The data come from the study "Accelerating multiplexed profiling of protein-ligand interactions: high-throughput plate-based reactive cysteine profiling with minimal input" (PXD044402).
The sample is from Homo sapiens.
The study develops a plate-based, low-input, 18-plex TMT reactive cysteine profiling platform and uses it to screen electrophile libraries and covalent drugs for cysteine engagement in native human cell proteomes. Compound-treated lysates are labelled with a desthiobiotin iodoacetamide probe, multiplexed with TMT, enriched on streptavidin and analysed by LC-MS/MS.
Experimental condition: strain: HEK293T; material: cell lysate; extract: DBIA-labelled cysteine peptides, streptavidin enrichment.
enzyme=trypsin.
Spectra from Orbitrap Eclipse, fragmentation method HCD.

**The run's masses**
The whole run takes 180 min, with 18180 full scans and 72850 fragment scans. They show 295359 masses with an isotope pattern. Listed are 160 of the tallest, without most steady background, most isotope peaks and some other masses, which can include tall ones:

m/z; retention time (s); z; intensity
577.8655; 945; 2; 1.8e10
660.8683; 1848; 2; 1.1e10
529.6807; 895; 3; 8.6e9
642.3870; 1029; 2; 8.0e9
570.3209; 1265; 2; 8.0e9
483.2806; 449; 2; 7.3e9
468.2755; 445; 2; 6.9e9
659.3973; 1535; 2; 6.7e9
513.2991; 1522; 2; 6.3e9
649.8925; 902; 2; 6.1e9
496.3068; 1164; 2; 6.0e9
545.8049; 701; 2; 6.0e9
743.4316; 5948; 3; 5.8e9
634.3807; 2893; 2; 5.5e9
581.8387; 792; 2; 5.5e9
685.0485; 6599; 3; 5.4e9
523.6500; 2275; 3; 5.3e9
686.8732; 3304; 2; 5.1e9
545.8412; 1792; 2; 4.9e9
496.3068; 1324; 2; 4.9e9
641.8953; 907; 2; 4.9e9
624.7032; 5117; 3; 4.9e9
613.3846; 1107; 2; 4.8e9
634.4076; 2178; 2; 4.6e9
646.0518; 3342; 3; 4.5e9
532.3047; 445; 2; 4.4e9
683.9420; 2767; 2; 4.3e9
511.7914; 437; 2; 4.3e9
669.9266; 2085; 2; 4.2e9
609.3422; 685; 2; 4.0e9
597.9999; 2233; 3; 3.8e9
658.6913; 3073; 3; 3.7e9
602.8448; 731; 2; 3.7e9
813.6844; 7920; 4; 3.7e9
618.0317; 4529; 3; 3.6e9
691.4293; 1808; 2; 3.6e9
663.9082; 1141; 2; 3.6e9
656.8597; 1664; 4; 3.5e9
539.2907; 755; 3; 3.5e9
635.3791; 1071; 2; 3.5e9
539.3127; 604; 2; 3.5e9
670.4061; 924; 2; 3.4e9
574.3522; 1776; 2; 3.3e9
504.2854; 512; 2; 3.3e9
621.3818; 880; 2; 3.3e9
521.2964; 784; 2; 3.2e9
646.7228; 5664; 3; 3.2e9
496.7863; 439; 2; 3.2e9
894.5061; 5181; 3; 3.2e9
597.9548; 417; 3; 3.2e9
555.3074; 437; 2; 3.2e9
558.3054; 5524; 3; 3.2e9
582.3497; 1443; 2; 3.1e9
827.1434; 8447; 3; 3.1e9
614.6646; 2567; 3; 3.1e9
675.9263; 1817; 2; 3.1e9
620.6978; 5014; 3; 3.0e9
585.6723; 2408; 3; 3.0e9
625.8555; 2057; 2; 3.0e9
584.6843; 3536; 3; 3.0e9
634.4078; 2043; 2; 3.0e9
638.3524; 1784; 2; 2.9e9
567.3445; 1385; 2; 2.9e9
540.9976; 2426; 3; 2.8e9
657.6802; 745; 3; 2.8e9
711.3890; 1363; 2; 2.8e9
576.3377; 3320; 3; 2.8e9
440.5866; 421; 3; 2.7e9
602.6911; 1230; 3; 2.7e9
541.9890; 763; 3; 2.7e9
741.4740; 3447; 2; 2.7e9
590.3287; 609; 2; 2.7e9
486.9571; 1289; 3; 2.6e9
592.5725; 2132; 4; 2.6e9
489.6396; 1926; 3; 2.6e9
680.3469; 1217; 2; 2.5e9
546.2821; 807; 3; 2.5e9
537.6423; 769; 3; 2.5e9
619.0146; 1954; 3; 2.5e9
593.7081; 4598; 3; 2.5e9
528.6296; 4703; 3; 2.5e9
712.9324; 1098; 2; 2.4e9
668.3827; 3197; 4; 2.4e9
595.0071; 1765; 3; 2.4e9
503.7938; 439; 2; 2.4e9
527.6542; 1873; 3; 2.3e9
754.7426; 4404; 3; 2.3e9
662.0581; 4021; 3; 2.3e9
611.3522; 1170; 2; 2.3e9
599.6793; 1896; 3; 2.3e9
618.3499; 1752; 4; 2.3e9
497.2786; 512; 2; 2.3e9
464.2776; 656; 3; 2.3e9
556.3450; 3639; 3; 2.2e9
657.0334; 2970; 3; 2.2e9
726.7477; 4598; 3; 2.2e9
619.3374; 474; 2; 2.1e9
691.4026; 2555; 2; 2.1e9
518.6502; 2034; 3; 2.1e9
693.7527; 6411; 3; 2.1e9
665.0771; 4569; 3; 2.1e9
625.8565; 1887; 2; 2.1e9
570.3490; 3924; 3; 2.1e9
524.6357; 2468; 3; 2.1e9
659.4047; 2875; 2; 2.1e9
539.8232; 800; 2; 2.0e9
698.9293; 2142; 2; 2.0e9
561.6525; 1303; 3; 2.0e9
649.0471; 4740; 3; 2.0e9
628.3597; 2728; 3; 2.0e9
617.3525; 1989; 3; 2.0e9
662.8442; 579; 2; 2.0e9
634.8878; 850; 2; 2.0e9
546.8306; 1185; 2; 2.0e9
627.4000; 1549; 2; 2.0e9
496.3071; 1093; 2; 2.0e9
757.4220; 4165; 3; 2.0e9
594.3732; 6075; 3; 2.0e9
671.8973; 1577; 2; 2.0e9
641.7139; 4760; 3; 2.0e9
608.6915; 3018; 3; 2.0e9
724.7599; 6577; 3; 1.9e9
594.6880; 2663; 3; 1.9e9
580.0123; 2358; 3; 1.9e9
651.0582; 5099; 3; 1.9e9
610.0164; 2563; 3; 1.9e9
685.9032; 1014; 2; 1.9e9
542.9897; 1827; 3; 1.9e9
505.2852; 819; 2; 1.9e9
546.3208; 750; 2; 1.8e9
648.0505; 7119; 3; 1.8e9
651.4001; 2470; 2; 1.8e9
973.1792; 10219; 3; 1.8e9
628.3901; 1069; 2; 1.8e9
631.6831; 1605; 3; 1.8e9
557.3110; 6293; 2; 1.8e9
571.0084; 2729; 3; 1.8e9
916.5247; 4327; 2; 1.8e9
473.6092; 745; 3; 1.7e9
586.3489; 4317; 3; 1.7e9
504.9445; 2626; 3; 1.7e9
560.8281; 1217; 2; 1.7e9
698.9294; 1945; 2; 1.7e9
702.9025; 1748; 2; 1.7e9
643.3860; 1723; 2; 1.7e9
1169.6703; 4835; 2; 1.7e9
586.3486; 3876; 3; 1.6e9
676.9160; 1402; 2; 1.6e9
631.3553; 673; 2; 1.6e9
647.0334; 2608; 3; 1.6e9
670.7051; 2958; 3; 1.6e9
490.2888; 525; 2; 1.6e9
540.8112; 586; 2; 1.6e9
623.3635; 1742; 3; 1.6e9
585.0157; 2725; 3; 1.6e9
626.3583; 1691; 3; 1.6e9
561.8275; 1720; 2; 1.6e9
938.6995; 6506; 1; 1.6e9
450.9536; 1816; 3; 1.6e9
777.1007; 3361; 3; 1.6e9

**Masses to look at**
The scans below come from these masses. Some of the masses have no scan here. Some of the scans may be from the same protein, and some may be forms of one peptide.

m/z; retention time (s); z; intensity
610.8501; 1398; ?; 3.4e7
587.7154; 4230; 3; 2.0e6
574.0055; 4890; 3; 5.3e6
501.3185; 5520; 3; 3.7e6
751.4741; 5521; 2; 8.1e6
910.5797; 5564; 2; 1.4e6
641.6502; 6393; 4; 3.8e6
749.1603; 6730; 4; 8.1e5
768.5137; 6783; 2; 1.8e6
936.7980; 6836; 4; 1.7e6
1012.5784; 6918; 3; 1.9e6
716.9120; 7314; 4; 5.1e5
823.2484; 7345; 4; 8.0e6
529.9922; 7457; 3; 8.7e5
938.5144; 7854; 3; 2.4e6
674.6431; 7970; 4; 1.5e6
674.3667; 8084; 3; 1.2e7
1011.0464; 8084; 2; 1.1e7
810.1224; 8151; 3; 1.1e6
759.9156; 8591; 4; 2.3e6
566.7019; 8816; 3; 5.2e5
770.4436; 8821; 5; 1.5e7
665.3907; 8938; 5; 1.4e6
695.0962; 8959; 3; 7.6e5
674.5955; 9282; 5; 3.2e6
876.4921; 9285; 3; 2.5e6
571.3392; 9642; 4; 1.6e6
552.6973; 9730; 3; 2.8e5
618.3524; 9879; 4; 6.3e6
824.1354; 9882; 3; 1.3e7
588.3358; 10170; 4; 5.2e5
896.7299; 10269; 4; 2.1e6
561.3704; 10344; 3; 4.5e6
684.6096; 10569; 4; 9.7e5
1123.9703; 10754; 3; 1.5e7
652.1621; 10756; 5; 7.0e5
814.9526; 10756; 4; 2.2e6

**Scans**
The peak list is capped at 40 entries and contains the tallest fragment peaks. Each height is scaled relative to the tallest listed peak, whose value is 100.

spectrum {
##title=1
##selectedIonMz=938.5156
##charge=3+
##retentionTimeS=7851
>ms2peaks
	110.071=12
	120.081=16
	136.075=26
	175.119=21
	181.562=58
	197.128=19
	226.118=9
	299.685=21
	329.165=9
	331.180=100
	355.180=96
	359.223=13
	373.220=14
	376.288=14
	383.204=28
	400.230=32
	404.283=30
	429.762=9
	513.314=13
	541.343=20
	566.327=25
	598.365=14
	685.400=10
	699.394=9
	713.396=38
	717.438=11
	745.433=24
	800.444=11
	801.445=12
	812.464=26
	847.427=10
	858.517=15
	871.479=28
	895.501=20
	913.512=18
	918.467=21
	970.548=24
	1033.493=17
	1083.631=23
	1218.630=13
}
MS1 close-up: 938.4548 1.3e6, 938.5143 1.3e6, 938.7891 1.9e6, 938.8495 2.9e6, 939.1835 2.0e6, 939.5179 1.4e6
Ranked matches:
1) (tmtpro)-VHLQC(cam)RNLQEFLGGLSPGVLDR at M+1 (85%)
Source protein: General transcription factor IIH subunit 4 (GTF2H4, Q92759)
Matched peaks: imm H at 110.071, imm F at 120.081, y1 at 175.119, a1 at 376.288, b1 at 404.283, b2 at 541.343, y9-H2O at 895.501, y9 at 913.512, y11 at 1083.631

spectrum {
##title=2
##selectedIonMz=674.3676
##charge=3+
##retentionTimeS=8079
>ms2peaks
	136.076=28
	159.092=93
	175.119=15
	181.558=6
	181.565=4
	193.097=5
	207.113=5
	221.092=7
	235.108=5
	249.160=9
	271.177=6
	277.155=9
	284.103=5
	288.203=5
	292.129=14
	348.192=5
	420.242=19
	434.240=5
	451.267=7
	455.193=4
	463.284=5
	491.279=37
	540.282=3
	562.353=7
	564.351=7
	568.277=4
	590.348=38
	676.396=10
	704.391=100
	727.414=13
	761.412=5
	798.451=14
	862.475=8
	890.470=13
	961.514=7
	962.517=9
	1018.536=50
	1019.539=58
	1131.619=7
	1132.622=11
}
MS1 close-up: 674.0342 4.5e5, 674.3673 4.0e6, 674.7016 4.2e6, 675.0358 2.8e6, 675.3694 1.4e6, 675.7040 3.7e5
Ranked matches:
1) (tmtpro)-DAVNWLGYAYLYIR (99%)
Source protein: U5 small nuclear ribonucleoprotein 200 kDa helicase (SNRNP200, O75643)
Matched peaks: imm Y at 136.076, imm W at 159.092, y1 at 175.119, int GY-CO at 193.097, int YA-CO at 207.113, int GY at 221.092, int YA at 235.108, int YL-CO at 249.160, y2-NH3 at 271.177, int YL at 277.155, y2 at 288.203, int GYA at 292.129, int AYL at 348.192, b1 at 420.242, y3-NH3 at 434.240, y3 at 451.267, int GYAY at 455.193, a2 at 463.284, b2 at 491.279, a3 at 562.353, y4 at 564.351, b3 at 590.348, a4 at 676.396, b4 at 704.391, y5 at 727.414, y6 at 798.451, a5 at 862.475, b5 at 890.470, y7 at 961.514, y7 13C at 962.517, y8 at 1018.536, y8 13C at 1019.539, y9 at 1131.619

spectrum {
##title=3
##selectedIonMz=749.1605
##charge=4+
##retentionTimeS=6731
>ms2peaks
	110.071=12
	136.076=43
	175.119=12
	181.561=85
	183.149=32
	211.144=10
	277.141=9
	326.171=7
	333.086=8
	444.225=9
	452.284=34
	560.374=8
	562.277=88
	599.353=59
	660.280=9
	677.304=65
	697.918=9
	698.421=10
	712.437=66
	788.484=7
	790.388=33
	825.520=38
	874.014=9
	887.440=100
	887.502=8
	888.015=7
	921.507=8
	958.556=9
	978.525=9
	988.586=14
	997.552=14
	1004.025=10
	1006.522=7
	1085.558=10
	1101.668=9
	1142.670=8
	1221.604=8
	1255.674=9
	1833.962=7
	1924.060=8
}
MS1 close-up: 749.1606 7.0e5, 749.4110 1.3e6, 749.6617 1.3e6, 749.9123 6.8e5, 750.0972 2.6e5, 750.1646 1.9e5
Ranked matches:
1) (tmtpro)-FFLLYLHRPGPQYGLPIDGC(cam)IGR (99%)
Source protein: Ectopic P granules protein 5 homolog (EPG5, Q9HCE0)
Matched peaks: imm H at 110.071, imm Y at 136.076, y1 at 175.119, int LP-CO at 183.149, int LP at 211.144, int PID at 326.171, int DGC(cam) at 333.086, y8 2+ at 444.225, b1 at 452.284, y5 at 562.277, b2 at 599.353, y6-NH3 at 660.280, y6 at 677.304, b8 2+ at 697.918, b8 2+ 13C at 698.421, b3 at 712.437, y7 at 790.388, b4 at 825.520, y8 at 887.440, b21 3+ at 921.507, b5 at 988.586, b14 2+ at 997.552, b6 at 1101.668

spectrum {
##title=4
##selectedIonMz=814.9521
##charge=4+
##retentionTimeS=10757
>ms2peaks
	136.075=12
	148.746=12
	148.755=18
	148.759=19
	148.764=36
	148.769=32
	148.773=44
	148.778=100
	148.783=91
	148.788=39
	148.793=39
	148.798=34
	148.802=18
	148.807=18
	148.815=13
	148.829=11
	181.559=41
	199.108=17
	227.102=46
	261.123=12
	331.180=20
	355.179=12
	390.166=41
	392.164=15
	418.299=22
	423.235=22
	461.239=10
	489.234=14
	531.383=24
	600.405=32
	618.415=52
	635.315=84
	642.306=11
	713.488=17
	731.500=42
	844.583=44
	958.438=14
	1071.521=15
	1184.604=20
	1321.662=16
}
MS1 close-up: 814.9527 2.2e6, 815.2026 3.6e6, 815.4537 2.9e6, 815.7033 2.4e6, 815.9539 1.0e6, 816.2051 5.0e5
Ranked matches:
1) (tmtpro)-LLSLLPEYVVPYMIHLLAHDPDFTR (90%)
Source protein: Sister chromatid cohesion protein PDS5 homolog A (PDS5A, Q29RF7)
Matched peaks: imm Y at 136.075, y4-NH3 2+ at 261.123, int PEY at 390.166, int PYM at 392.164, b1 at 418.299, y3 at 423.235, int PEYV at 489.234, b2 at 531.383, b3-H2O at 600.405, b3 at 618.415, y5 at 635.315, int PYMIH at 642.306, b4-H2O at 713.488, b4 at 731.500, b5 at 844.583, y8 at 958.438, y9 at 1071.521, y10 at 1184.604, y11 at 1321.662

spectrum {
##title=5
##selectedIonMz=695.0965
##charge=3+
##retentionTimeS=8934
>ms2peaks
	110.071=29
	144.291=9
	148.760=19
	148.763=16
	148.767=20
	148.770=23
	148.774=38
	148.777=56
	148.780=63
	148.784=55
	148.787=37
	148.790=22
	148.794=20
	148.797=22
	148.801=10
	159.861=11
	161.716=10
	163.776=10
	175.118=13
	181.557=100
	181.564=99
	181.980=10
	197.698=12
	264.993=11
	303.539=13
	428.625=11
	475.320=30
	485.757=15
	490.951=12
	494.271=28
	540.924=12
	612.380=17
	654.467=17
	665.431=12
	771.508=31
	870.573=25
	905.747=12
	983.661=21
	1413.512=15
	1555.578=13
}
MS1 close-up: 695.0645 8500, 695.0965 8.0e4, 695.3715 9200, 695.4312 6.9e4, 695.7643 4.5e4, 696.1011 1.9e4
Ranked matches:
1) (tmtpro)-GLHFNNLIVGLVLLTR (90%)
Source protein: Ubiquitin carboxyl-terminal hydrolase 32 (USP32, Q8NFA0)
Matched peaks: imm H at 110.071, y1 at 175.118, b2 at 475.320, b6-NH3 2+ at 485.757, b6 2+ at 494.271, b3 at 612.380, y7 at 771.508, y8 at 870.573, y9 at 983.661

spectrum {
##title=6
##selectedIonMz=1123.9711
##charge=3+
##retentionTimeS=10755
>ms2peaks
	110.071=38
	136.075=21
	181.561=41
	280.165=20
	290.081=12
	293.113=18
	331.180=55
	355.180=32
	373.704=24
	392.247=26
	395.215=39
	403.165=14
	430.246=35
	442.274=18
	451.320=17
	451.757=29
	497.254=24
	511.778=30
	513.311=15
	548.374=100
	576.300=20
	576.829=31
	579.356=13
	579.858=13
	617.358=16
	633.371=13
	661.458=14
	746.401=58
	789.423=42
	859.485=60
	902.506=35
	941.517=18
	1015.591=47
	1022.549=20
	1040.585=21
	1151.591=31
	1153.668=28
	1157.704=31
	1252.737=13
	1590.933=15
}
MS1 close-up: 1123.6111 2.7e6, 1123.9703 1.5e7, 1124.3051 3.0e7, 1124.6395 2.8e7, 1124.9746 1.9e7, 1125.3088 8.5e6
Ranked matches:
1) (tmtpro)-HAFEIIHLLTGENPLQVLVNAIINSGPR (90%)
Source protein: Small ribosomal subunit protein uS7 (RPS5, P46782)
Matched peaks: imm H at 110.071, b4 2+ at 395.215, b1 at 442.274, b5 2+ at 451.757, b2 at 513.311, b7 2+ at 576.829, b8 2+ at 633.371, b4 at 789.423, b5 at 902.506, y9 at 941.517, b6 at 1015.591, y10 at 1040.585, y11 at 1153.668, y12 at 1252.737, y15 at 1590.933

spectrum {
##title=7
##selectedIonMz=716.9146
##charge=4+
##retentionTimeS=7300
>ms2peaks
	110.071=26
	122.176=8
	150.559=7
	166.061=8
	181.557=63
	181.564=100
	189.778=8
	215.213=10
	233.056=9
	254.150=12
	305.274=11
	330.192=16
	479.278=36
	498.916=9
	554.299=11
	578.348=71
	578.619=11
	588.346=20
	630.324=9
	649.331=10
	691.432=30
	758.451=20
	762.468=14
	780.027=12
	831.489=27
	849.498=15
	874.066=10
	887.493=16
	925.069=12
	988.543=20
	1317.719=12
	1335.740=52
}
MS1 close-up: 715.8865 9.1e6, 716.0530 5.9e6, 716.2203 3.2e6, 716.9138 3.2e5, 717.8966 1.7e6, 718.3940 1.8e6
Ranked matches:
1) (tmtpro)-SSVIASLLFAVHPIHTEAVTGVVGR (90%)
Source protein: Protein O-mannosyl-transferase TMTC3 (TMTC3, Q6ZXV5)
Matched peaks: imm H at 110.071, b2 at 479.278, y11-H2O 2+ at 554.299, b3 at 578.348, y6 at 588.346, int PIHTEA at 649.331, b4 at 691.432, y8 at 758.451, b5 at 762.468, b6-H2O at 831.489, b6 at 849.498, y9 at 887.493, y10 at 988.543, y13-H2O at 1317.719, y13 at 1335.740

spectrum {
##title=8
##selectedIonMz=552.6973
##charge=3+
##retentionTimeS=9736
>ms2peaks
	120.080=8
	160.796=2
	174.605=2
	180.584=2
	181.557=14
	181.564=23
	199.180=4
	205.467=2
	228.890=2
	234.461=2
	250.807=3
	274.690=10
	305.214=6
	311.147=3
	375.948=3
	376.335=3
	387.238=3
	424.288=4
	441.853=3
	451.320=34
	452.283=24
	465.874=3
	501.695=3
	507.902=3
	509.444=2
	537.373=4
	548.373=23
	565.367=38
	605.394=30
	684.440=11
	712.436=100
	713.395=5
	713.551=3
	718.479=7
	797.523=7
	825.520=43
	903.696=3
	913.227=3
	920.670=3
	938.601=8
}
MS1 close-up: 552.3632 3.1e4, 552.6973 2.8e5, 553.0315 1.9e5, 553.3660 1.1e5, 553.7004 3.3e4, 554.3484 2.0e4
Ranked matches:
1) (tmtpro)-FLFILLGPK(tmtpro) (99%)
Source protein: Electrogenic sodium bicarbonate cotransporter 1 (SLC4A4, Q9Y6R1)
Matched peaks: imm F at 120.080, y2 2+ at 274.690, tag ion at 305.214, a1 at 424.288, y1 at 451.320, b1 at 452.283, a2 at 537.373, y2 at 548.373, b2 at 565.367, y3 at 605.394, a3 at 684.440, b3 at 712.436, y4 at 718.479, a4 at 797.523, b4 at 825.520, b5 at 938.601

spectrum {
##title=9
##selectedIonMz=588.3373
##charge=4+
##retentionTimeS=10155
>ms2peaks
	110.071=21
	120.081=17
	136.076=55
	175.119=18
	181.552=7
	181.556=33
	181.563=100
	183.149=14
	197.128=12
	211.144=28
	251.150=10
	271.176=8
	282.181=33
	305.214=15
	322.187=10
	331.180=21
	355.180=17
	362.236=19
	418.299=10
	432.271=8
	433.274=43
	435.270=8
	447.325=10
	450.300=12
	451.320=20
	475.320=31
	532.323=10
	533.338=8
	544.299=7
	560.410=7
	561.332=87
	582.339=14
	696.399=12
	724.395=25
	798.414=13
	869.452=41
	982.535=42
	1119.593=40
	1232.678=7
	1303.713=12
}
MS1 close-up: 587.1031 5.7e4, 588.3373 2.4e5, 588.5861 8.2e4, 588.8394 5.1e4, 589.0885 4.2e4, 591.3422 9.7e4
Ranked matches:
1) (tmtpro)-QQYLPLALHLASEFFLR (99%)
Source protein: Sister chromatid cohesion protein PDS5 homolog A (PDS5A, Q29RF7)
Matched peaks: imm H at 110.071, imm F at 120.081, imm Y at 136.076, y1 at 175.119, int LP-CO at 183.149, int LP at 211.144, int LH at 251.150, y2-NH3 at 271.176, int PLA at 282.181, tag ion at 305.214, int ALH at 322.187, b1 at 433.274, y3 at 435.270, int PLALH at 532.323, a2 at 533.338, b2-NH3 at 544.299, b2 at 561.332, y4 at 582.339, a3 at 696.399, b3 at 724.395, y6 at 798.414, y7 at 869.452, y8 at 982.535, y9 at 1119.593, y10 at 1232.678, y11 at 1303.713

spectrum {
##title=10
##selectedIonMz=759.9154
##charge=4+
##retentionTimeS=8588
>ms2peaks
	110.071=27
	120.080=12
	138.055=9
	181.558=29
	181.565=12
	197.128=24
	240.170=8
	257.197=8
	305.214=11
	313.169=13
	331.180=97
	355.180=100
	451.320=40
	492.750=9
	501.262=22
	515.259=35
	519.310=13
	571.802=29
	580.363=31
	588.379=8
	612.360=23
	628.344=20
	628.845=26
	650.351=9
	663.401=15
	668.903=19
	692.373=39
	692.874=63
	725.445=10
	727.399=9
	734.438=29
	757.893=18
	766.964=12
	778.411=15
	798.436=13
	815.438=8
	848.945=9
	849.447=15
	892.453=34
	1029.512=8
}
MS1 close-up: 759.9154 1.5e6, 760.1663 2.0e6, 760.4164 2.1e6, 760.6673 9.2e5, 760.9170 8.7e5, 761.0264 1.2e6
Ranked matches:
1) (tmtpro)-DVMQNHLLQMLC(cam)LVAMEK(tmtpro)PAS (80%)
Source protein: Glucose-6-phosphate 1-dehydrogenase (G6PD, P11413), if the peptide is right
Matched peaks: imm H at 110.071, tag ion at 305.214, b6 2+ at 515.259, b2 at 519.310, b7 2+ at 571.802, b8 2+ at 628.344, b8 2+ 13C at 628.845, b3 at 650.351, b9 2+ at 692.373, b9 2+ 13C at 692.874, b10 2+ at 757.893, b4 at 778.411, b5 at 892.453, b6 at 1029.512

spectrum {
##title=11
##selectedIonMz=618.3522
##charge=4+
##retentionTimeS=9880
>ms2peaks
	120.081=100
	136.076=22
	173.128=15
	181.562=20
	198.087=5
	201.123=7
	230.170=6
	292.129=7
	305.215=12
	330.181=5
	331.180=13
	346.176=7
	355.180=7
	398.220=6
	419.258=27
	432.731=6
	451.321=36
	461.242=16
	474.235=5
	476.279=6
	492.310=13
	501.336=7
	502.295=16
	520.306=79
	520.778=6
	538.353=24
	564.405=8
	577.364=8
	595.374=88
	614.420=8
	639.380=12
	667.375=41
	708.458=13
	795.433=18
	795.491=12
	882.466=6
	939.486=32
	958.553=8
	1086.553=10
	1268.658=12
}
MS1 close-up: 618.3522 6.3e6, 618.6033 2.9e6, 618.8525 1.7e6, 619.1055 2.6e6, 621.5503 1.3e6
Ranked matches:
1) (tmtpro)-NTFQSGFLSILYSIGSK(tmtpro) (99%)
Source protein: Cilia- and flagella-associated protein 20 (CFAP20, Q9Y6A4)
Matched peaks: imm F at 120.081, imm Y at 136.076, int LS-CO at 173.128, int LS at 201.123, int SGF at 292.129, tag ion at 305.215, b1 at 419.258, y1 at 451.321, a2 at 492.310, b2-H2O at 502.295, b2 at 520.306, y2 at 538.353, y3-H2O at 577.364, y3 at 595.374, a3 at 639.380, b3 at 667.375, y4 at 708.458, b4 at 795.433, y5 at 795.491, b5 at 882.466, b6 at 939.486, y6 at 958.553, b7 at 1086.553, b9-H2O at 1268.658

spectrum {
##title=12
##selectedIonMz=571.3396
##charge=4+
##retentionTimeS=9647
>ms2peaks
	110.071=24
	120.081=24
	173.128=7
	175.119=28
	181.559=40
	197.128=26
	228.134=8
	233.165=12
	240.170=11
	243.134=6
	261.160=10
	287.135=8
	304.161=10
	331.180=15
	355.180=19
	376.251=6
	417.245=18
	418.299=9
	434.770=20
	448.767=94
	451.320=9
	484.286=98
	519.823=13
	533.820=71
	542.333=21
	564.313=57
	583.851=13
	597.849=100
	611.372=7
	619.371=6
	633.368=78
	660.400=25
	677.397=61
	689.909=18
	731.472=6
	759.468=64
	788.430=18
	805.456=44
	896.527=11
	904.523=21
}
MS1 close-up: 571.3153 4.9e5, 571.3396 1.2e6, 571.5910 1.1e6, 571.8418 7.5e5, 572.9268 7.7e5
Ranked matches:
1) (tmtpro)-IGGQVHAVQALVQLFLER (99%)
Source protein: Wings apart-like protein homolog (WAPL, Q7Z5K2)
Matched peaks: imm H at 110.071, imm F at 120.081, y1 at 175.119, int QV at 228.134, int LF-CO at 233.165, int LE at 243.134, int LF at 261.160, y2-NH3 at 287.135, y2 at 304.161, y3 at 417.245, b1 at 418.299, b6 2+ at 448.767, b7 2+ at 484.286, b8 2+ at 533.820, y4 at 564.313, b9 2+ at 597.849, b10 2+ at 633.368, b4 at 660.400, y5 at 677.397, b11 2+ at 689.909, a5 at 731.472, b5 at 759.468, y6-NH3 at 788.430, y6 at 805.456, b6 at 896.527, y7 at 904.523

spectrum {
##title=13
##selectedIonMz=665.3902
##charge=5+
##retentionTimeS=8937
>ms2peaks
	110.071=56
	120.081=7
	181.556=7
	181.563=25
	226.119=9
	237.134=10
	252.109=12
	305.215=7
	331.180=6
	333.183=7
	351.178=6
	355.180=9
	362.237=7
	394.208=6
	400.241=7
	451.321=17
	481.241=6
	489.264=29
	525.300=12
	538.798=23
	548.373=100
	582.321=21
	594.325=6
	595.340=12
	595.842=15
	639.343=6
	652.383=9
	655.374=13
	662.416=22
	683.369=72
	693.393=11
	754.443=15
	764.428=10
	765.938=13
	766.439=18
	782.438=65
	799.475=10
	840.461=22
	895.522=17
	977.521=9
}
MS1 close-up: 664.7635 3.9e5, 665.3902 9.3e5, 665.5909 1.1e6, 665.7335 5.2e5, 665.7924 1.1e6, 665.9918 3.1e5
Ranked matches:
1) (tmtpro)-GYGTVIPPQASLVFHVLLIDVHNPK(tmtpro) (90%)
Source protein: Peptidyl-prolyl cis-trans isomerase FKBP10 (FKBP10, Q96AY3)
Matched peaks: imm H at 110.071, imm F at 120.081, int PQ at 226.119, int HV at 237.134, int HN at 252.109, tag ion at 305.215, int VHN at 351.178, b1 at 362.237, int PPQA at 394.208, y4 2+ at 400.241, y1 at 451.321, int PPQAS at 481.241, b2 at 525.300, y2 at 548.373, b3 at 582.321, int PPQASL at 594.325, a4 at 655.374, y3 at 662.416, b4 at 683.369, a5 at 754.443, b5-H2O at 764.428, b5 at 782.438, y4 at 799.475, b6 at 895.522

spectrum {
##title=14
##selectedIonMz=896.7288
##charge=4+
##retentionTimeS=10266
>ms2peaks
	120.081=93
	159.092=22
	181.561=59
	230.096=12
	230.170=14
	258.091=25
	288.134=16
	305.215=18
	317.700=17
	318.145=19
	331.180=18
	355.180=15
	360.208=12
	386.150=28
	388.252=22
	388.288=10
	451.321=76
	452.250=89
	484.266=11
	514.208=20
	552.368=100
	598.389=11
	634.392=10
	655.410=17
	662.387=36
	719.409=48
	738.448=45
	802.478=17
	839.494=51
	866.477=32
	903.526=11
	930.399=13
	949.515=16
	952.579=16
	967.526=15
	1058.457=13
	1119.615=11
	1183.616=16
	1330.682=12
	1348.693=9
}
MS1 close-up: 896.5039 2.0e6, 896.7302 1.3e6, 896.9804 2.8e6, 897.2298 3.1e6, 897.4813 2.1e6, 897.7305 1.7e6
Ranked matches:
1) (tmtpro)-M(ox)PLGFTFSFPC(cam)QQTSLDAGILITWTK(tmtpro) (90%)
Source protein: Hexokinase-1 (HK1, P19367)
Matched peaks: imm F at 120.081, imm W at 159.092, int PC(cam)-CO at 230.096, int PC(cam) at 258.091, int TW at 288.134, tag ion at 305.215, int PC(cam)Q at 386.150, y1 at 451.321, b1 at 452.250, int PC(cam)QQ at 514.208, y2 at 552.368, b3-CH4SO at 598.389, a3 at 634.392, b4-CH4SO at 655.410, b3 at 662.387, b4 at 719.409, y3 at 738.448, y12-H2O 2+ at 802.478, y4 at 839.494, b5 at 866.477, b6-CH4SO at 903.526, b6-H2O at 949.515, y5 at 952.579, b6 at 967.526, b8-H2O at 1183.616, b9-H2O at 1330.682, b9 at 1348.693

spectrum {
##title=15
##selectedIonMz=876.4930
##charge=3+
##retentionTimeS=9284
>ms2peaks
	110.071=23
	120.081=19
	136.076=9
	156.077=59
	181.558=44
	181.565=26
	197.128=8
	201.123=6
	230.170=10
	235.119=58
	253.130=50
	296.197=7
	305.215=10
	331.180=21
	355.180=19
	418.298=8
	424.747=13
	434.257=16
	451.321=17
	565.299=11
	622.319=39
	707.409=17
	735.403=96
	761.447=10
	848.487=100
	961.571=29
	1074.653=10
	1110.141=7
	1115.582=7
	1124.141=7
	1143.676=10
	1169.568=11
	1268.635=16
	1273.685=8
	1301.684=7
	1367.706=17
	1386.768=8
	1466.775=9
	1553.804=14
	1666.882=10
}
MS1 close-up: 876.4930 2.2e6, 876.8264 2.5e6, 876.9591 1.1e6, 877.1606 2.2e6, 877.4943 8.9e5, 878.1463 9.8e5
Ranked matches:
1) (tmtpro)-EMGLLLLSVVVTSRPEAFQPH (99%)
Source protein: Importin-4 (IPO4, Q8TEX9)
Matched peaks: imm H at 110.071, imm F at 120.081, y1 at 156.077, int LS at 201.123, y2-H2O at 235.119, y2 at 253.130, tag ion at 305.215, b1 at 434.257, b2 at 565.299, b3 at 622.319, a4 at 707.409, b4 at 735.403, b5 at 848.487, b6 at 961.571, b7 at 1074.653, b18 2+ at 1124.141, b8-H2O at 1143.676, y10 at 1169.568, y11 at 1268.635, y12 at 1367.706, y13 at 1466.775, y14 at 1553.804, y15 at 1666.882

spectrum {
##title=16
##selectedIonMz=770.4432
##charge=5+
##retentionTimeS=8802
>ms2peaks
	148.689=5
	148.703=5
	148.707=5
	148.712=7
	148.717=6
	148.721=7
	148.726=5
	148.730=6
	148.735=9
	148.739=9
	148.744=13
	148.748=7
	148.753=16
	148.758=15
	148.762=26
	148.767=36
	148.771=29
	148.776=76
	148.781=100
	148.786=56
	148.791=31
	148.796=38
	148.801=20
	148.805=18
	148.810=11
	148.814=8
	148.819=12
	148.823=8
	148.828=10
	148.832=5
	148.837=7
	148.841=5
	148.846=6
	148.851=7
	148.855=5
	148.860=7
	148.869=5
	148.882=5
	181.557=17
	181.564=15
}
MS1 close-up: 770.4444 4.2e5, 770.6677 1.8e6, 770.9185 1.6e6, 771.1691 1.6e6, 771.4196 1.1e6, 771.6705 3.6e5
Ranked matches: unknown

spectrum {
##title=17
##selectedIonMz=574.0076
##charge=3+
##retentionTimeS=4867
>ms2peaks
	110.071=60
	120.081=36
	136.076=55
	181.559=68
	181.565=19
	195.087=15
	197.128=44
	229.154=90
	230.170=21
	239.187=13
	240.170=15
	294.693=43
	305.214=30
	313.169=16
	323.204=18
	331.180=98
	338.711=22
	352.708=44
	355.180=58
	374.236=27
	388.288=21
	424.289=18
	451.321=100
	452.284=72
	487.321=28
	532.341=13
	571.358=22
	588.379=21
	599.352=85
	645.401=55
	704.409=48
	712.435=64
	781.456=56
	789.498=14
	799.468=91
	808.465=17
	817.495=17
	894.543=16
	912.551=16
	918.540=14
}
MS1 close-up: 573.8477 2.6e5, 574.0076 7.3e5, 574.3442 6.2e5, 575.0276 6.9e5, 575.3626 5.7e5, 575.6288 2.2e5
Ranked matches:
1) (tmtpro)-FFLSLYGHK(tmtpro) (99%)
Source protein: WD repeat-containing protein 3 (WDR3, Q9UNX4)
Matched peaks: imm H at 110.071, imm F at 120.081, imm Y at 136.076, int GH at 195.087, y2 2+ at 294.693, tag ion at 305.214, y3 2+ at 323.204, a1 at 424.289, y1 at 451.321, b1 at 452.284, a2 at 571.358, y2 at 588.379, b2 at 599.352, y3 at 645.401, b3 at 712.435, b4-H2O at 781.456, b4 at 799.468, y4 at 808.465, b5-H2O at 894.543, b5 at 912.551

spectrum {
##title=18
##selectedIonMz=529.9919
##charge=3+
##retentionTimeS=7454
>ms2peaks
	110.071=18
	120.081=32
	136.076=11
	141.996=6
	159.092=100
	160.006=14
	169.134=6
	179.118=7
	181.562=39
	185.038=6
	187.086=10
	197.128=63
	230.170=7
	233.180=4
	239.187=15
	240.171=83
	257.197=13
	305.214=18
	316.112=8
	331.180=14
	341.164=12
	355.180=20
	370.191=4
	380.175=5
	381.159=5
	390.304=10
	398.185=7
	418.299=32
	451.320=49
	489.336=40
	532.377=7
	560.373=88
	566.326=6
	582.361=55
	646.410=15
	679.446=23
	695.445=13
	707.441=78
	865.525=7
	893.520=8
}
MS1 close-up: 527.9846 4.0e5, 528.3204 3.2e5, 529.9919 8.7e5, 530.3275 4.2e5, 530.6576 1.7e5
Ranked matches:
1) (tmtpro)-LAAFWLMK(tmtpro) (99%)
Source protein: Regulator of microtubule dynamics protein 1 (RMDN1, Q96DB5)
Matched peaks: imm F at 120.081, imm W at 159.092, tag ion at 305.214, a1 at 390.304, b1 at 418.299, y1 at 451.320, b2 at 489.336, a3 at 532.377, b3 at 560.373, y2 at 582.361, a4 at 679.446, y3 at 695.445, b4 at 707.441, a5 at 865.525, b5 at 893.520

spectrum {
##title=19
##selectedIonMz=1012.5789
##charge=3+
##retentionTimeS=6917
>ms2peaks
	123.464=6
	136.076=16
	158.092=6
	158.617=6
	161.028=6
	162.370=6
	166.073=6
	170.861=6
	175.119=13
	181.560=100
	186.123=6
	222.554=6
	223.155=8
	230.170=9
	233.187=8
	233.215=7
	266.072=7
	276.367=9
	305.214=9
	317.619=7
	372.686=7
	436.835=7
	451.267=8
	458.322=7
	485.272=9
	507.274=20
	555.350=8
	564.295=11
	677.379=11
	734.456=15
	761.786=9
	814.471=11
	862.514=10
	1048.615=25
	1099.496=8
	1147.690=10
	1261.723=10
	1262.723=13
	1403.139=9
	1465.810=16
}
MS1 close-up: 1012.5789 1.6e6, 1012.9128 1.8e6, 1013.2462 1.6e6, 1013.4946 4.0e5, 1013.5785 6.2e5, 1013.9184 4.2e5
Ranked matches:
1) (tmtpro)-SDGIK(tmtpro)GLYQGFNVSVQGIIIYR (99%)
Source protein: ADP/ATP translocase 2 (SLC25A5, P05141)
Matched peaks: imm Y at 136.076, y1-NH3 at 158.092, y1 at 175.119, tag ion at 305.214, y3 at 451.267, b2 at 507.274, b3 at 564.295, b4 at 677.379, y6 at 734.456, b10 2+ at 814.471, y7 at 862.514, y9 at 1048.615, y10 at 1147.690, y11 at 1261.723, y11 13C at 1262.723, y13 at 1465.810

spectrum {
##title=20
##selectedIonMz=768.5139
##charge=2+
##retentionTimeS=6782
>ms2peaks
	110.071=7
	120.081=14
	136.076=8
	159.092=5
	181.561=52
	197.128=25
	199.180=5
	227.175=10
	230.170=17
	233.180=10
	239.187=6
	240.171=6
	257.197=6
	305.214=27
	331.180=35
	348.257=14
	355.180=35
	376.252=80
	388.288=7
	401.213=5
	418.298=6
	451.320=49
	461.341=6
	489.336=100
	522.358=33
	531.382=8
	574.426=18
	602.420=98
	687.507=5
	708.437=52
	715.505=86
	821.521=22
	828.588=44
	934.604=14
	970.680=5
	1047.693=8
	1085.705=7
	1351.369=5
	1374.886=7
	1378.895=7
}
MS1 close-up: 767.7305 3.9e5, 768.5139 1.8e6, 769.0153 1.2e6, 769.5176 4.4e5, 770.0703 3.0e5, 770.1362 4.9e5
Ranked matches:
1) (tmtpro)-ALIIIWAK(tmtpro) (99%)
Source protein: Gem-associated protein 4 (GEMIN4, P57678)
Matched peaks: imm W at 159.092, int LI-CO at 199.180, int LI at 227.175, tag ion at 305.214, a1 at 348.257, b1 at 376.252, y1 at 451.320, a2 at 461.341, b2 at 489.336, y2 at 522.358, a3 at 574.426, b3 at 602.420, a4 at 687.507, y3 at 708.437, b4 at 715.505, y4 at 821.521, b5 at 828.588, y5 at 934.604, y6 at 1047.693, b7 at 1085.705

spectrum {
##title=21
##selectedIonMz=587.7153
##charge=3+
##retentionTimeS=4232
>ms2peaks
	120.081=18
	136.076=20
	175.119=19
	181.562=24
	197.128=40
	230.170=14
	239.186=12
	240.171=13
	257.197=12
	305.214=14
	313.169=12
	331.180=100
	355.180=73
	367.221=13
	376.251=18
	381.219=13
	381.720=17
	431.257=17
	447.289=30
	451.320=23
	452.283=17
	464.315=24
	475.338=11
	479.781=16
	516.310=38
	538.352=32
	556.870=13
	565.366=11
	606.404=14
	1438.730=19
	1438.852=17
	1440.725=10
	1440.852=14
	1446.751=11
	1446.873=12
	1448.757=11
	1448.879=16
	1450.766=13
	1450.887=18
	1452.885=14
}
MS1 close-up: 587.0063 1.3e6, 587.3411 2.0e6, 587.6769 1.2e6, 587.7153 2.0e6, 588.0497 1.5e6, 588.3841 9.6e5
Ranked matches:
1) (tmtpro)-K(tmtpro)LVYVYLVR (90%)
Source protein: AP-3 complex subunit beta-1 (AP3B1, O00203) (or a close relative)
Matched peaks: imm Y at 136.076, y1 at 175.119, tag ion at 305.214, b3 2+ at 475.338, b4 2+ at 556.870, b5 2+ at 606.404

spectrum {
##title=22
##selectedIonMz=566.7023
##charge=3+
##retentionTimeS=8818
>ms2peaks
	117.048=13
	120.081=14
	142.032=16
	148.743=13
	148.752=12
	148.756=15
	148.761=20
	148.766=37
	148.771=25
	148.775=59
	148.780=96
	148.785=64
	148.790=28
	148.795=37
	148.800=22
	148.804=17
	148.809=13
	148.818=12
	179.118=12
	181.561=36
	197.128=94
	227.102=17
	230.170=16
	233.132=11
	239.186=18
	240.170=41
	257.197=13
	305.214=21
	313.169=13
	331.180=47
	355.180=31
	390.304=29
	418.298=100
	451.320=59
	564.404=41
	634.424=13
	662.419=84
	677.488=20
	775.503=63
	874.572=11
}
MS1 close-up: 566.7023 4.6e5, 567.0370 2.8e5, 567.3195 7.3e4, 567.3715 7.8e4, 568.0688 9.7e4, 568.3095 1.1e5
Ranked matches:
1) (tmtpro)-LPFLVM(ox)IIK(tmtpro) (99%)
Source protein: Cilia- and flagella-associated protein 20 (CFAP20, Q9Y6A4)
Matched peaks: imm F at 120.081, tag ion at 305.214, a1 at 390.304, b1 at 418.298, y1 at 451.320, y2 at 564.404, a3 at 634.424, b3 at 662.419, y3 at 677.488, b4 at 775.503, b5 at 874.572

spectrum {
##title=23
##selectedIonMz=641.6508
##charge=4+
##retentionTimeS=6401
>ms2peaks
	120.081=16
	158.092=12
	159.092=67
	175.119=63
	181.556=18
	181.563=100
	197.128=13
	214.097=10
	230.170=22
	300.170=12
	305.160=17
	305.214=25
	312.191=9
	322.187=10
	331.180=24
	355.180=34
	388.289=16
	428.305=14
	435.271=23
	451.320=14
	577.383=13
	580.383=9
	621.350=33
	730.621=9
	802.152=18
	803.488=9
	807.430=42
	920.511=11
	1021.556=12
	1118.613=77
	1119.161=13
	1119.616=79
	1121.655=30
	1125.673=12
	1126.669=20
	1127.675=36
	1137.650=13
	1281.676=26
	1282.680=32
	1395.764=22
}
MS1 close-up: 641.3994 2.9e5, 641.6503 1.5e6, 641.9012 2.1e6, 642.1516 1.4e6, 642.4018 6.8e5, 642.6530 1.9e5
Ranked matches:
1) (tmtpro)-K(tmtpro)K(tmtpro)IYPTIWWLFR (99%)
Source protein: Glucose-6-phosphate 1-dehydrogenase (G6PD, P11413)
Matched peaks: imm F at 120.081, y1-NH3 at 158.092, imm W at 159.092, y1 at 175.119, int IW at 300.170, y2-NH3 at 305.160, tag ion at 305.214, int PTI at 312.191, y2 at 322.187, b3 3+ at 428.305, y3 at 435.271, y4 at 621.350, y5 at 807.430, y6 at 920.511, y7 at 1021.556, y8 at 1118.613, y8 13C at 1119.616, y9 at 1281.676, y9 13C at 1282.680

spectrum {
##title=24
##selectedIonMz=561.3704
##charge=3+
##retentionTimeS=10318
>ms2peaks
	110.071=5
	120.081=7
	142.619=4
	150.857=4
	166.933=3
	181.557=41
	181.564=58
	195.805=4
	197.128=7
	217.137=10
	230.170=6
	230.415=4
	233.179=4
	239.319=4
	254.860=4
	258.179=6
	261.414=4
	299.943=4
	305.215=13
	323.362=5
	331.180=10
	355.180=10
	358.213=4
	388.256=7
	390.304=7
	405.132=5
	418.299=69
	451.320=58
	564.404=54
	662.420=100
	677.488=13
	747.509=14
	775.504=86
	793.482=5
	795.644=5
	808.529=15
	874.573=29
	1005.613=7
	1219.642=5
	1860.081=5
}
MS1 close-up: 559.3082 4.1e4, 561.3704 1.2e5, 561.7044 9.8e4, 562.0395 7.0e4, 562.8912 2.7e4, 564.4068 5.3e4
Against scan 22, this peptide measures about 16.00 Da lighter. The peaks in common include that scan's b1, b3, b4, b5, y1, y2 and y3.
Ranked matches:
1) (tmtpro)-LPFLVMIIK(tmtpro) (99%)
Source protein: Cilia- and flagella-associated protein 20 (CFAP20, Q9Y6A4)
Matched peaks: imm F at 120.081, tag ion at 305.215, int PFL at 358.213, a1 at 390.304, b1 at 418.299, y1 at 451.320, y2 at 564.404, b3 at 662.420, y3 at 677.488, a4 at 747.509, b4 at 775.504, y4 at 808.529, b5 at 874.573, b6 at 1005.613

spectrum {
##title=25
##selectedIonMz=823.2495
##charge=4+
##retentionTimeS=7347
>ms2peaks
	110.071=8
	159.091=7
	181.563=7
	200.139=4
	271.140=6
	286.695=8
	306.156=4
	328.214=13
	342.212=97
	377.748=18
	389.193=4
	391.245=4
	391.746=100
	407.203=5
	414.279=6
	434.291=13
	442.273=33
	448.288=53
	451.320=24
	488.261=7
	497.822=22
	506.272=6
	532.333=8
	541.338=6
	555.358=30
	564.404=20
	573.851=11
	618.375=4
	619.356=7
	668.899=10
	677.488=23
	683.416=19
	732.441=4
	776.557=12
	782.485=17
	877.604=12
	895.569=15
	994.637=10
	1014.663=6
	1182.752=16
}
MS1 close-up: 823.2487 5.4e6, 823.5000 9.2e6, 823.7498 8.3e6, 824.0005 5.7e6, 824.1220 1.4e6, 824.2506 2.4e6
Ranked matches:
1) (tmtpro)-HIQVLVSTATLAWGVNLPAHTVIIK(tmtpro) (99%)
Source protein: U5 small nuclear ribonucleoprotein 200 kDa helicase (SNRNP200, O75643)
Matched peaks: imm H at 110.071, imm W at 159.091, int GVN at 271.140, int PAH at 306.156, b3 2+ at 342.212, b4 2+ at 391.746, int PAHT at 407.203, a1 at 414.279, y1-NH3 at 434.291, b1 at 442.273, b5 2+ at 448.288, y1 at 451.320, b6 2+ at 497.822, int PAHTV at 506.272, b7-H2O 2+ at 532.333, b7 2+ at 541.338, b2 at 555.358, y2 at 564.404, b9-H2O 2+ at 618.375, int PAHTVI at 619.356, b10-H2O 2+ at 668.899, y3 at 677.488, b3 at 683.416, y4 at 776.557, b4 at 782.485, y5 at 877.604, b5 at 895.569, b6 at 994.637, y6 at 1014.663, y8 at 1182.752

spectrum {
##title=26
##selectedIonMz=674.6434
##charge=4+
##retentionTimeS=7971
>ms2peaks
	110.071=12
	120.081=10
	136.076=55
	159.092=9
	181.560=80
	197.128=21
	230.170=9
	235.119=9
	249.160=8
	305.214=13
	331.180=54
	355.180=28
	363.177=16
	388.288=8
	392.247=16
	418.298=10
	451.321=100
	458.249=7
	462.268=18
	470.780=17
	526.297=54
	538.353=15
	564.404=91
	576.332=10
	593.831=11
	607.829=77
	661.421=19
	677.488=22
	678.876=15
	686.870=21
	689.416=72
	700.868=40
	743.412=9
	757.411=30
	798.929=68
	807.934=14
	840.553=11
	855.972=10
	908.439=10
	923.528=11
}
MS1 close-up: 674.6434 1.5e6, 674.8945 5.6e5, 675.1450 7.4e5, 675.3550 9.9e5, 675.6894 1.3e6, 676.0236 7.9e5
Ranked matches:
1) (tmtpro)-SPSIPHQYWLTLQYLLK(tmtpro) (99%)
Source protein: Phosphatidylinositol 3-kinase regulatory subunit alpha (PIK3R1, P27986)
Matched peaks: imm H at 110.071, imm Y at 136.076, imm W at 159.092, int PH at 235.119, tag ion at 305.214, int PHQ at 363.177, b1 at 392.247, y1 at 451.321, b6 2+ at 462.268, b7 2+ at 526.297, y2 at 564.404, b3 at 576.332, b8 2+ at 607.829, a4 at 661.421, y3 at 677.488, b4 at 689.416, b9 2+ at 700.868, b10 2+ at 757.411, b11-H2O 2+ at 798.929, b11 2+ at 807.934, y4 at 840.553, b6 at 923.528

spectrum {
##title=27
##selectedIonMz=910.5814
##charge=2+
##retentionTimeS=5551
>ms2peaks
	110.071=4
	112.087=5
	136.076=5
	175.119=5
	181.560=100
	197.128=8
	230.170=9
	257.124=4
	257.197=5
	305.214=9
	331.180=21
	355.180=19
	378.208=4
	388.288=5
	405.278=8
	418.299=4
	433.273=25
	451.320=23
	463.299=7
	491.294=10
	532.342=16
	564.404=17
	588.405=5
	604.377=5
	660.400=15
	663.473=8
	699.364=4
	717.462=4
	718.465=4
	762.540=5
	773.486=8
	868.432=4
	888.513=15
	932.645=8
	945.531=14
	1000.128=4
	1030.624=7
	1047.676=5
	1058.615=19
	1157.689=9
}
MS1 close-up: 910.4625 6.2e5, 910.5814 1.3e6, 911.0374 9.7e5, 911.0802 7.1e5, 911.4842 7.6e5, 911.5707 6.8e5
Ranked matches:
1) (tmtpro)-QVQIDGLVVLK(tmtpro) (99%)
Source protein: Eukaryotic translation initiation factor 3 subunit H (EIF3H, O15372)
Matched peaks: tag ion at 305.214, a1 at 405.278, b1 at 433.273, y1 at 451.320, b2 at 532.342, y2 at 564.404, b3 at 660.400, y3 at 663.473, y4 at 762.540, b4 at 773.486, b5 at 888.513, y6 at 932.645, b6 at 945.531, a7 at 1030.624, y7 at 1047.676, b7 at 1058.615, b8 at 1157.689

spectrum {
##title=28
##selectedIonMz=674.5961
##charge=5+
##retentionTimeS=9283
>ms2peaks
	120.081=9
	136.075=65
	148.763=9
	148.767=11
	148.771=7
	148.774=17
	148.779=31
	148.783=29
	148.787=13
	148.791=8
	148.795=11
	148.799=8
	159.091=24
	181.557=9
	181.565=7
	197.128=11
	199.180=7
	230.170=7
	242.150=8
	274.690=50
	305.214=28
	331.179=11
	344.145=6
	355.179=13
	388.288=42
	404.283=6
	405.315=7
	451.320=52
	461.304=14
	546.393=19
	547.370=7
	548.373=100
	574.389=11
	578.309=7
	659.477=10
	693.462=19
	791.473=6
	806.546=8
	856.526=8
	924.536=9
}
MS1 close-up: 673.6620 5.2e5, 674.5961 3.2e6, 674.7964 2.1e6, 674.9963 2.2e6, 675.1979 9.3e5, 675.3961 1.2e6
Ranked matches:
1) ATWK(tmtpro)SNYFLK(tmtpro)IIQLLDDYPK(tmtpro) (85%)
Source protein: Putative ribosomal protein uL10-like (RPLP0P6, Q8NHW5) (or a close relative)
Matched peaks: imm F at 120.081, imm Y at 136.075, imm W at 159.091, int IQ at 242.150, y2 2+ at 274.690, tag ion at 305.214, a3 at 331.179, int LDD at 344.145, y1 at 451.320, int LK(tmtpro) at 546.393, y2 at 548.373, b7 2+ at 578.309, int LK(tmtpro)I at 659.477, int FLK(tmtpro) at 693.462, b4 at 791.473, int FLK(tmtpro)I at 806.546, int YFLK(tmtpro) at 856.526, b10 2+ at 924.536

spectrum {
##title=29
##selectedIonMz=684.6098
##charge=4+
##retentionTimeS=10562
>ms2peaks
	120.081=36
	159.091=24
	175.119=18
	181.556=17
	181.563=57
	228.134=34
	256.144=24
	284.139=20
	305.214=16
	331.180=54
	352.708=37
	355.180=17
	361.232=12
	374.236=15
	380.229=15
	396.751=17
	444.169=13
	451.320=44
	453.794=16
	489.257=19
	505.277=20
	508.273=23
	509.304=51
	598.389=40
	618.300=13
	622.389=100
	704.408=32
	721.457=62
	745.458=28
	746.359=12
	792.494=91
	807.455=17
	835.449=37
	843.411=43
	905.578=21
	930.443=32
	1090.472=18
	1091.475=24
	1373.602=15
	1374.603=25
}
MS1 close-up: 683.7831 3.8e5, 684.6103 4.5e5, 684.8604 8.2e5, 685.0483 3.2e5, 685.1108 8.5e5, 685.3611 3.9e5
Ranked matches:
1) (tmtpro)-GFLVALVQVMPWC(cam)SPQEWQR (99%)
Source protein: Gem-associated protein 4 (GEMIN4, P57678)
Matched peaks: imm F at 120.081, imm W at 159.091, y1 at 175.119, int VQ at 228.134, int PW-CO at 256.144, int PW at 284.139, tag ion at 305.214, int PWC(cam) at 444.169, y3 at 489.257, b2 at 509.304, y4 at 618.300, b3 at 622.389, b4 at 721.457, y5 at 746.359, b5 at 792.494, y6 at 843.411, b6 at 905.578, y7 at 930.443, y8 at 1090.472, y8 13C at 1091.475, y10 at 1373.602

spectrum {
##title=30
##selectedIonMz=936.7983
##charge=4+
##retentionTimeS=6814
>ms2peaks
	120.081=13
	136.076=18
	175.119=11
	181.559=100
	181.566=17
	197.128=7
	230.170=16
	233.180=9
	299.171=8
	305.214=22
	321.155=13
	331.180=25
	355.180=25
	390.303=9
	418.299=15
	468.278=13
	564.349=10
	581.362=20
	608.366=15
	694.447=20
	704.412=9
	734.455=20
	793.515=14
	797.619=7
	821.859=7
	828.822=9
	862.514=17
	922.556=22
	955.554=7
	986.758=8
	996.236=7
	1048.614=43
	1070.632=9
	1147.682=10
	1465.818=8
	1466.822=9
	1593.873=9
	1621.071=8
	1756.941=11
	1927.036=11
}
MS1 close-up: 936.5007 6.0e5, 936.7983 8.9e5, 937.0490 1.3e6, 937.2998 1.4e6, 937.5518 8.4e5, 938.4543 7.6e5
Against scan 19, the neutral mass is about 708.45 Da heavier. Recurring here: scan 19's y1, y6, y7, y9, y10 and y13.
Ranked matches:
1) (tmtpro)-IYK(tmtpro)SDGIK(tmtpro)GLYQGFNVSVQGIIIYR (99%)
Source protein: ADP/ATP translocase 2 (SLC25A5, P05141)
Matched peaks: imm F at 120.081, imm Y at 136.076, y1 at 175.119, int QGI at 299.171, tag ion at 305.214, y2-NH3 at 321.155, a1 at 390.303, b1 at 418.299, y4 at 564.349, b2 at 581.362, b5 2+ at 608.366, y6 at 734.455, y7 at 862.514, y9 at 1048.614, y10 at 1147.682, y13 at 1465.818, y13 13C at 1466.822, y14 at 1593.873, y15 at 1756.941, y17 at 1927.036

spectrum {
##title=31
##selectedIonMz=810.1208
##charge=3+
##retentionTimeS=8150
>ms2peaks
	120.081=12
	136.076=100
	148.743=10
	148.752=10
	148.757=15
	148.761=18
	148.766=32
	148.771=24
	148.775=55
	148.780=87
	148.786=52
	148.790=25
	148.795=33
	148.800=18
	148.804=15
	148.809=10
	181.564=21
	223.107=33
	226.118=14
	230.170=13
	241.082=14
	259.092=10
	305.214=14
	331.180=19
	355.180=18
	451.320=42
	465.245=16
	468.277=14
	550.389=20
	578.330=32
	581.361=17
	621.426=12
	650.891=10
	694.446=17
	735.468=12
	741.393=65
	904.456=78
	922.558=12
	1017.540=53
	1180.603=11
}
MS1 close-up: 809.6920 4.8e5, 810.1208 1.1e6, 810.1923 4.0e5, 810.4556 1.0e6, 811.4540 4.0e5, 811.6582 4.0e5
Ranked matches:
1) (tmtpro)-C(cam)LYYLYATLDLNAVK(tmtpro) (99%)
Source protein: Sister chromatid cohesion protein PDS5 homolog B (PDS5B, Q9NTI5)
Matched peaks: imm Y at 136.076, tag ion at 305.214, y1 at 451.320, b1 at 465.245, y2 at 550.389, b2 at 578.330, y3 at 621.426, y4 at 735.468, b3 at 741.393, b4 at 904.456, b5 at 1017.540, b6 at 1180.603

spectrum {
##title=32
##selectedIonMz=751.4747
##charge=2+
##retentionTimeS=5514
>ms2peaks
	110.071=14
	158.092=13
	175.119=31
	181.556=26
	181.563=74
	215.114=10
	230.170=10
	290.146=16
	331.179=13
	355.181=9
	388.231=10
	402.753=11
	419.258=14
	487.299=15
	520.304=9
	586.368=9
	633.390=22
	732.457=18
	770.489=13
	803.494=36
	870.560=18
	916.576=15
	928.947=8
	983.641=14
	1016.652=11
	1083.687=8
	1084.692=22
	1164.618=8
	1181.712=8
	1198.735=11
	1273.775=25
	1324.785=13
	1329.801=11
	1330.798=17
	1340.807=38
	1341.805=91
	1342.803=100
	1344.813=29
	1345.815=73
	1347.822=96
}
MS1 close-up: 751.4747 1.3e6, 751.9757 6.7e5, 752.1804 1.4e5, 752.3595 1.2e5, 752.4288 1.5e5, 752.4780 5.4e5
Ranked matches:
1) (tmtpro)-NTLVAIVVGVGR (99%)
Source protein: Peptidyl-prolyl cis-trans isomerase FKBP10 (FKBP10, Q96AY3)
Matched peaks: y1-NH3 at 158.092, y1 at 175.119, y2-NH3 at 215.114, y4 at 388.231, b1 at 419.258, y5 at 487.299, b2 at 520.304, y6 at 586.368, b3 at 633.390, b4 at 732.457, y8 at 770.489, b5 at 803.494, b6 at 916.576, y11 at 1083.687

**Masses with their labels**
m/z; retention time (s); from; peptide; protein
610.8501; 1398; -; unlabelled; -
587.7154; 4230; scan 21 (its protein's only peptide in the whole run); (tmtpro)-K(tmtpro)LVYVYLVR; AP3B1 (or a close relative) (rests on one peptide)
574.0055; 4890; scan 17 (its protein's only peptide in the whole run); (tmtpro)-FFLSLYGHK(tmtpro); WDR3 (rests on one peptide)
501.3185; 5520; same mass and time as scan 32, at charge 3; (tmtpro)-NTLVAIVVGVGR; FKBP10
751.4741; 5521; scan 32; (tmtpro)-NTLVAIVVGVGR; FKBP10
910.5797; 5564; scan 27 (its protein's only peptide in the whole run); (tmtpro)-QVQIDGLVVLK(tmtpro); EIF3H (rests on one peptide)
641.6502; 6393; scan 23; (tmtpro)-K(tmtpro)K(tmtpro)IYPTIWWLFR; G6PD
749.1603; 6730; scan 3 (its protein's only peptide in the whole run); (tmtpro)-FFLLYLHRPGPQYGLPIDGC(cam)IGR; EPG5 (rests on one peptide)
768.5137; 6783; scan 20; (tmtpro)-ALIIIWAK(tmtpro); GEMIN4
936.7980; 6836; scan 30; (tmtpro)-IYK(tmtpro)SDGIK(tmtpro)GLYQGFNVSVQGIIIYR; SLC25A5
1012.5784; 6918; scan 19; (tmtpro)-SDGIK(tmtpro)GLYQGFNVSVQGIIIYR; SLC25A5
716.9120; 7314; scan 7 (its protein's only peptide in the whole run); (tmtpro)-SSVIASLLFAVHPIHTEAVTGVVGR; TMTC3 (rests on one peptide)
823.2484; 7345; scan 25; (tmtpro)-HIQVLVSTATLAWGVNLPAHTVIIK(tmtpro); SNRNP200
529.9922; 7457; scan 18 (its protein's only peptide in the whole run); (tmtpro)-LAAFWLMK(tmtpro); RMDN1 (rests on one peptide)
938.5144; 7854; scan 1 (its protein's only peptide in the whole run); (tmtpro)-VHLQC(cam)RNLQEFLGGLSPGVLDR at M+1; GTF2H4 (rests on one peptide)
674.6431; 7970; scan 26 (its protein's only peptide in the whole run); (tmtpro)-SPSIPHQYWLTLQYLLK(tmtpro); PIK3R1 (rests on one peptide)
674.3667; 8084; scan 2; (tmtpro)-DAVNWLGYAYLYIR; SNRNP200
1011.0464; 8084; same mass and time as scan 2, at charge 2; (tmtpro)-DAVNWLGYAYLYIR; SNRNP200
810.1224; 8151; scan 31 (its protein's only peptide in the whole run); (tmtpro)-C(cam)LYYLYATLDLNAVK(tmtpro); PDS5B (rests on one peptide)
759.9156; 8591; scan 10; (tmtpro)-DVMQNHLLQMLC(cam)LVAMEK(tmtpro)PAS (uncertain); G6PD, if the peptide is right
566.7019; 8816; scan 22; (tmtpro)-LPFLVM(ox)IIK(tmtpro); CFAP20
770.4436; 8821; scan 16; unlabelled; -
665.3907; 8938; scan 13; (tmtpro)-GYGTVIPPQASLVFHVLLIDVHNPK(tmtpro); FKBP10
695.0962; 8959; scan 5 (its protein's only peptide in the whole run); (tmtpro)-GLHFNNLIVGLVLLTR; USP32 (rests on one peptide)
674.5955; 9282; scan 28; ATWK(tmtpro)SNYFLK(tmtpro)IIQLLDDYPK(tmtpro); RPLP0P6 (or a close relative)
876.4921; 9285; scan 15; (tmtpro)-EMGLLLLSVVVTSRPEAFQPH; IPO4
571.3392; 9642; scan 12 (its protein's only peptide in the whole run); (tmtpro)-IGGQVHAVQALVQLFLER; WAPL (rests on one peptide)
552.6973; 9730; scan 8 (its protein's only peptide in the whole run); (tmtpro)-FLFILLGPK(tmtpro); SLC4A4 (rests on one peptide)
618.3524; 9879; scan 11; (tmtpro)-NTFQSGFLSILYSIGSK(tmtpro); CFAP20
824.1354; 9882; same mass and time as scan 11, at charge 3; (tmtpro)-NTFQSGFLSILYSIGSK(tmtpro); CFAP20
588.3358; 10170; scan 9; (tmtpro)-QQYLPLALHLASEFFLR; PDS5A
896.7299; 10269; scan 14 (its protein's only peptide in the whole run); (tmtpro)-M(ox)PLGFTFSFPC(cam)QQTSLDAGILITWTK(tmtpro); HK1 (rests on one peptide)
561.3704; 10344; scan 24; (tmtpro)-LPFLVMIIK(tmtpro); CFAP20
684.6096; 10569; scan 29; (tmtpro)-GFLVALVQVMPWC(cam)SPQEWQR; GEMIN4
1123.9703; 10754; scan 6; (tmtpro)-HAFEIIHLLTGENPLQVLVNAIINSGPR; RPS5
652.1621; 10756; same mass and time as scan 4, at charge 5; (tmtpro)-LLSLLPEYVVPYMIHLLAHDPDFTR; PDS5A
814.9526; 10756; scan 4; (tmtpro)-LLSLLPEYVVPYMIHLLAHDPDFTR; PDS5A

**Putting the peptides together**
- Scans 2 and 25: 2 peptides of U5 small nuclear ribonucleoprotein 200 kDa helicase (SNRNP200, O75643). These scans cover residues 805-829 and 915-928 of its 2136 residues.
- Scans 4 and 9: 2 peptides of Sister chromatid cohesion protein PDS5 homolog A (PDS5A, Q29RF7). These scans cover residues 64-80 and 993-1017 of its 1337 residues.
- Scans 11, 22 and 24: 2 peptides of Cilia- and flagella-associated protein 20 (CFAP20, Q9Y6A4). These scans cover residues 4-20 and 73-81 of its 193 residues.
- Scans 13 and 32: 2 peptides of Peptidyl-prolyl cis-trans isomerase FKBP10 (FKBP10, Q96AY3). These scans cover residues 86-97 and 241-265 of its 582 residues.
- Scans 19 and 30: 2 peptides of ADP/ATP translocase 2 (SLC25A5, P05141). These scans cover residues 164-188 of its 298 residues.
- Scans 20 and 29: 2 peptides of Gem-associated protein 4 (GEMIN4, P57678). These scans cover residues 69-76 and 852-871 of its 1058 residues.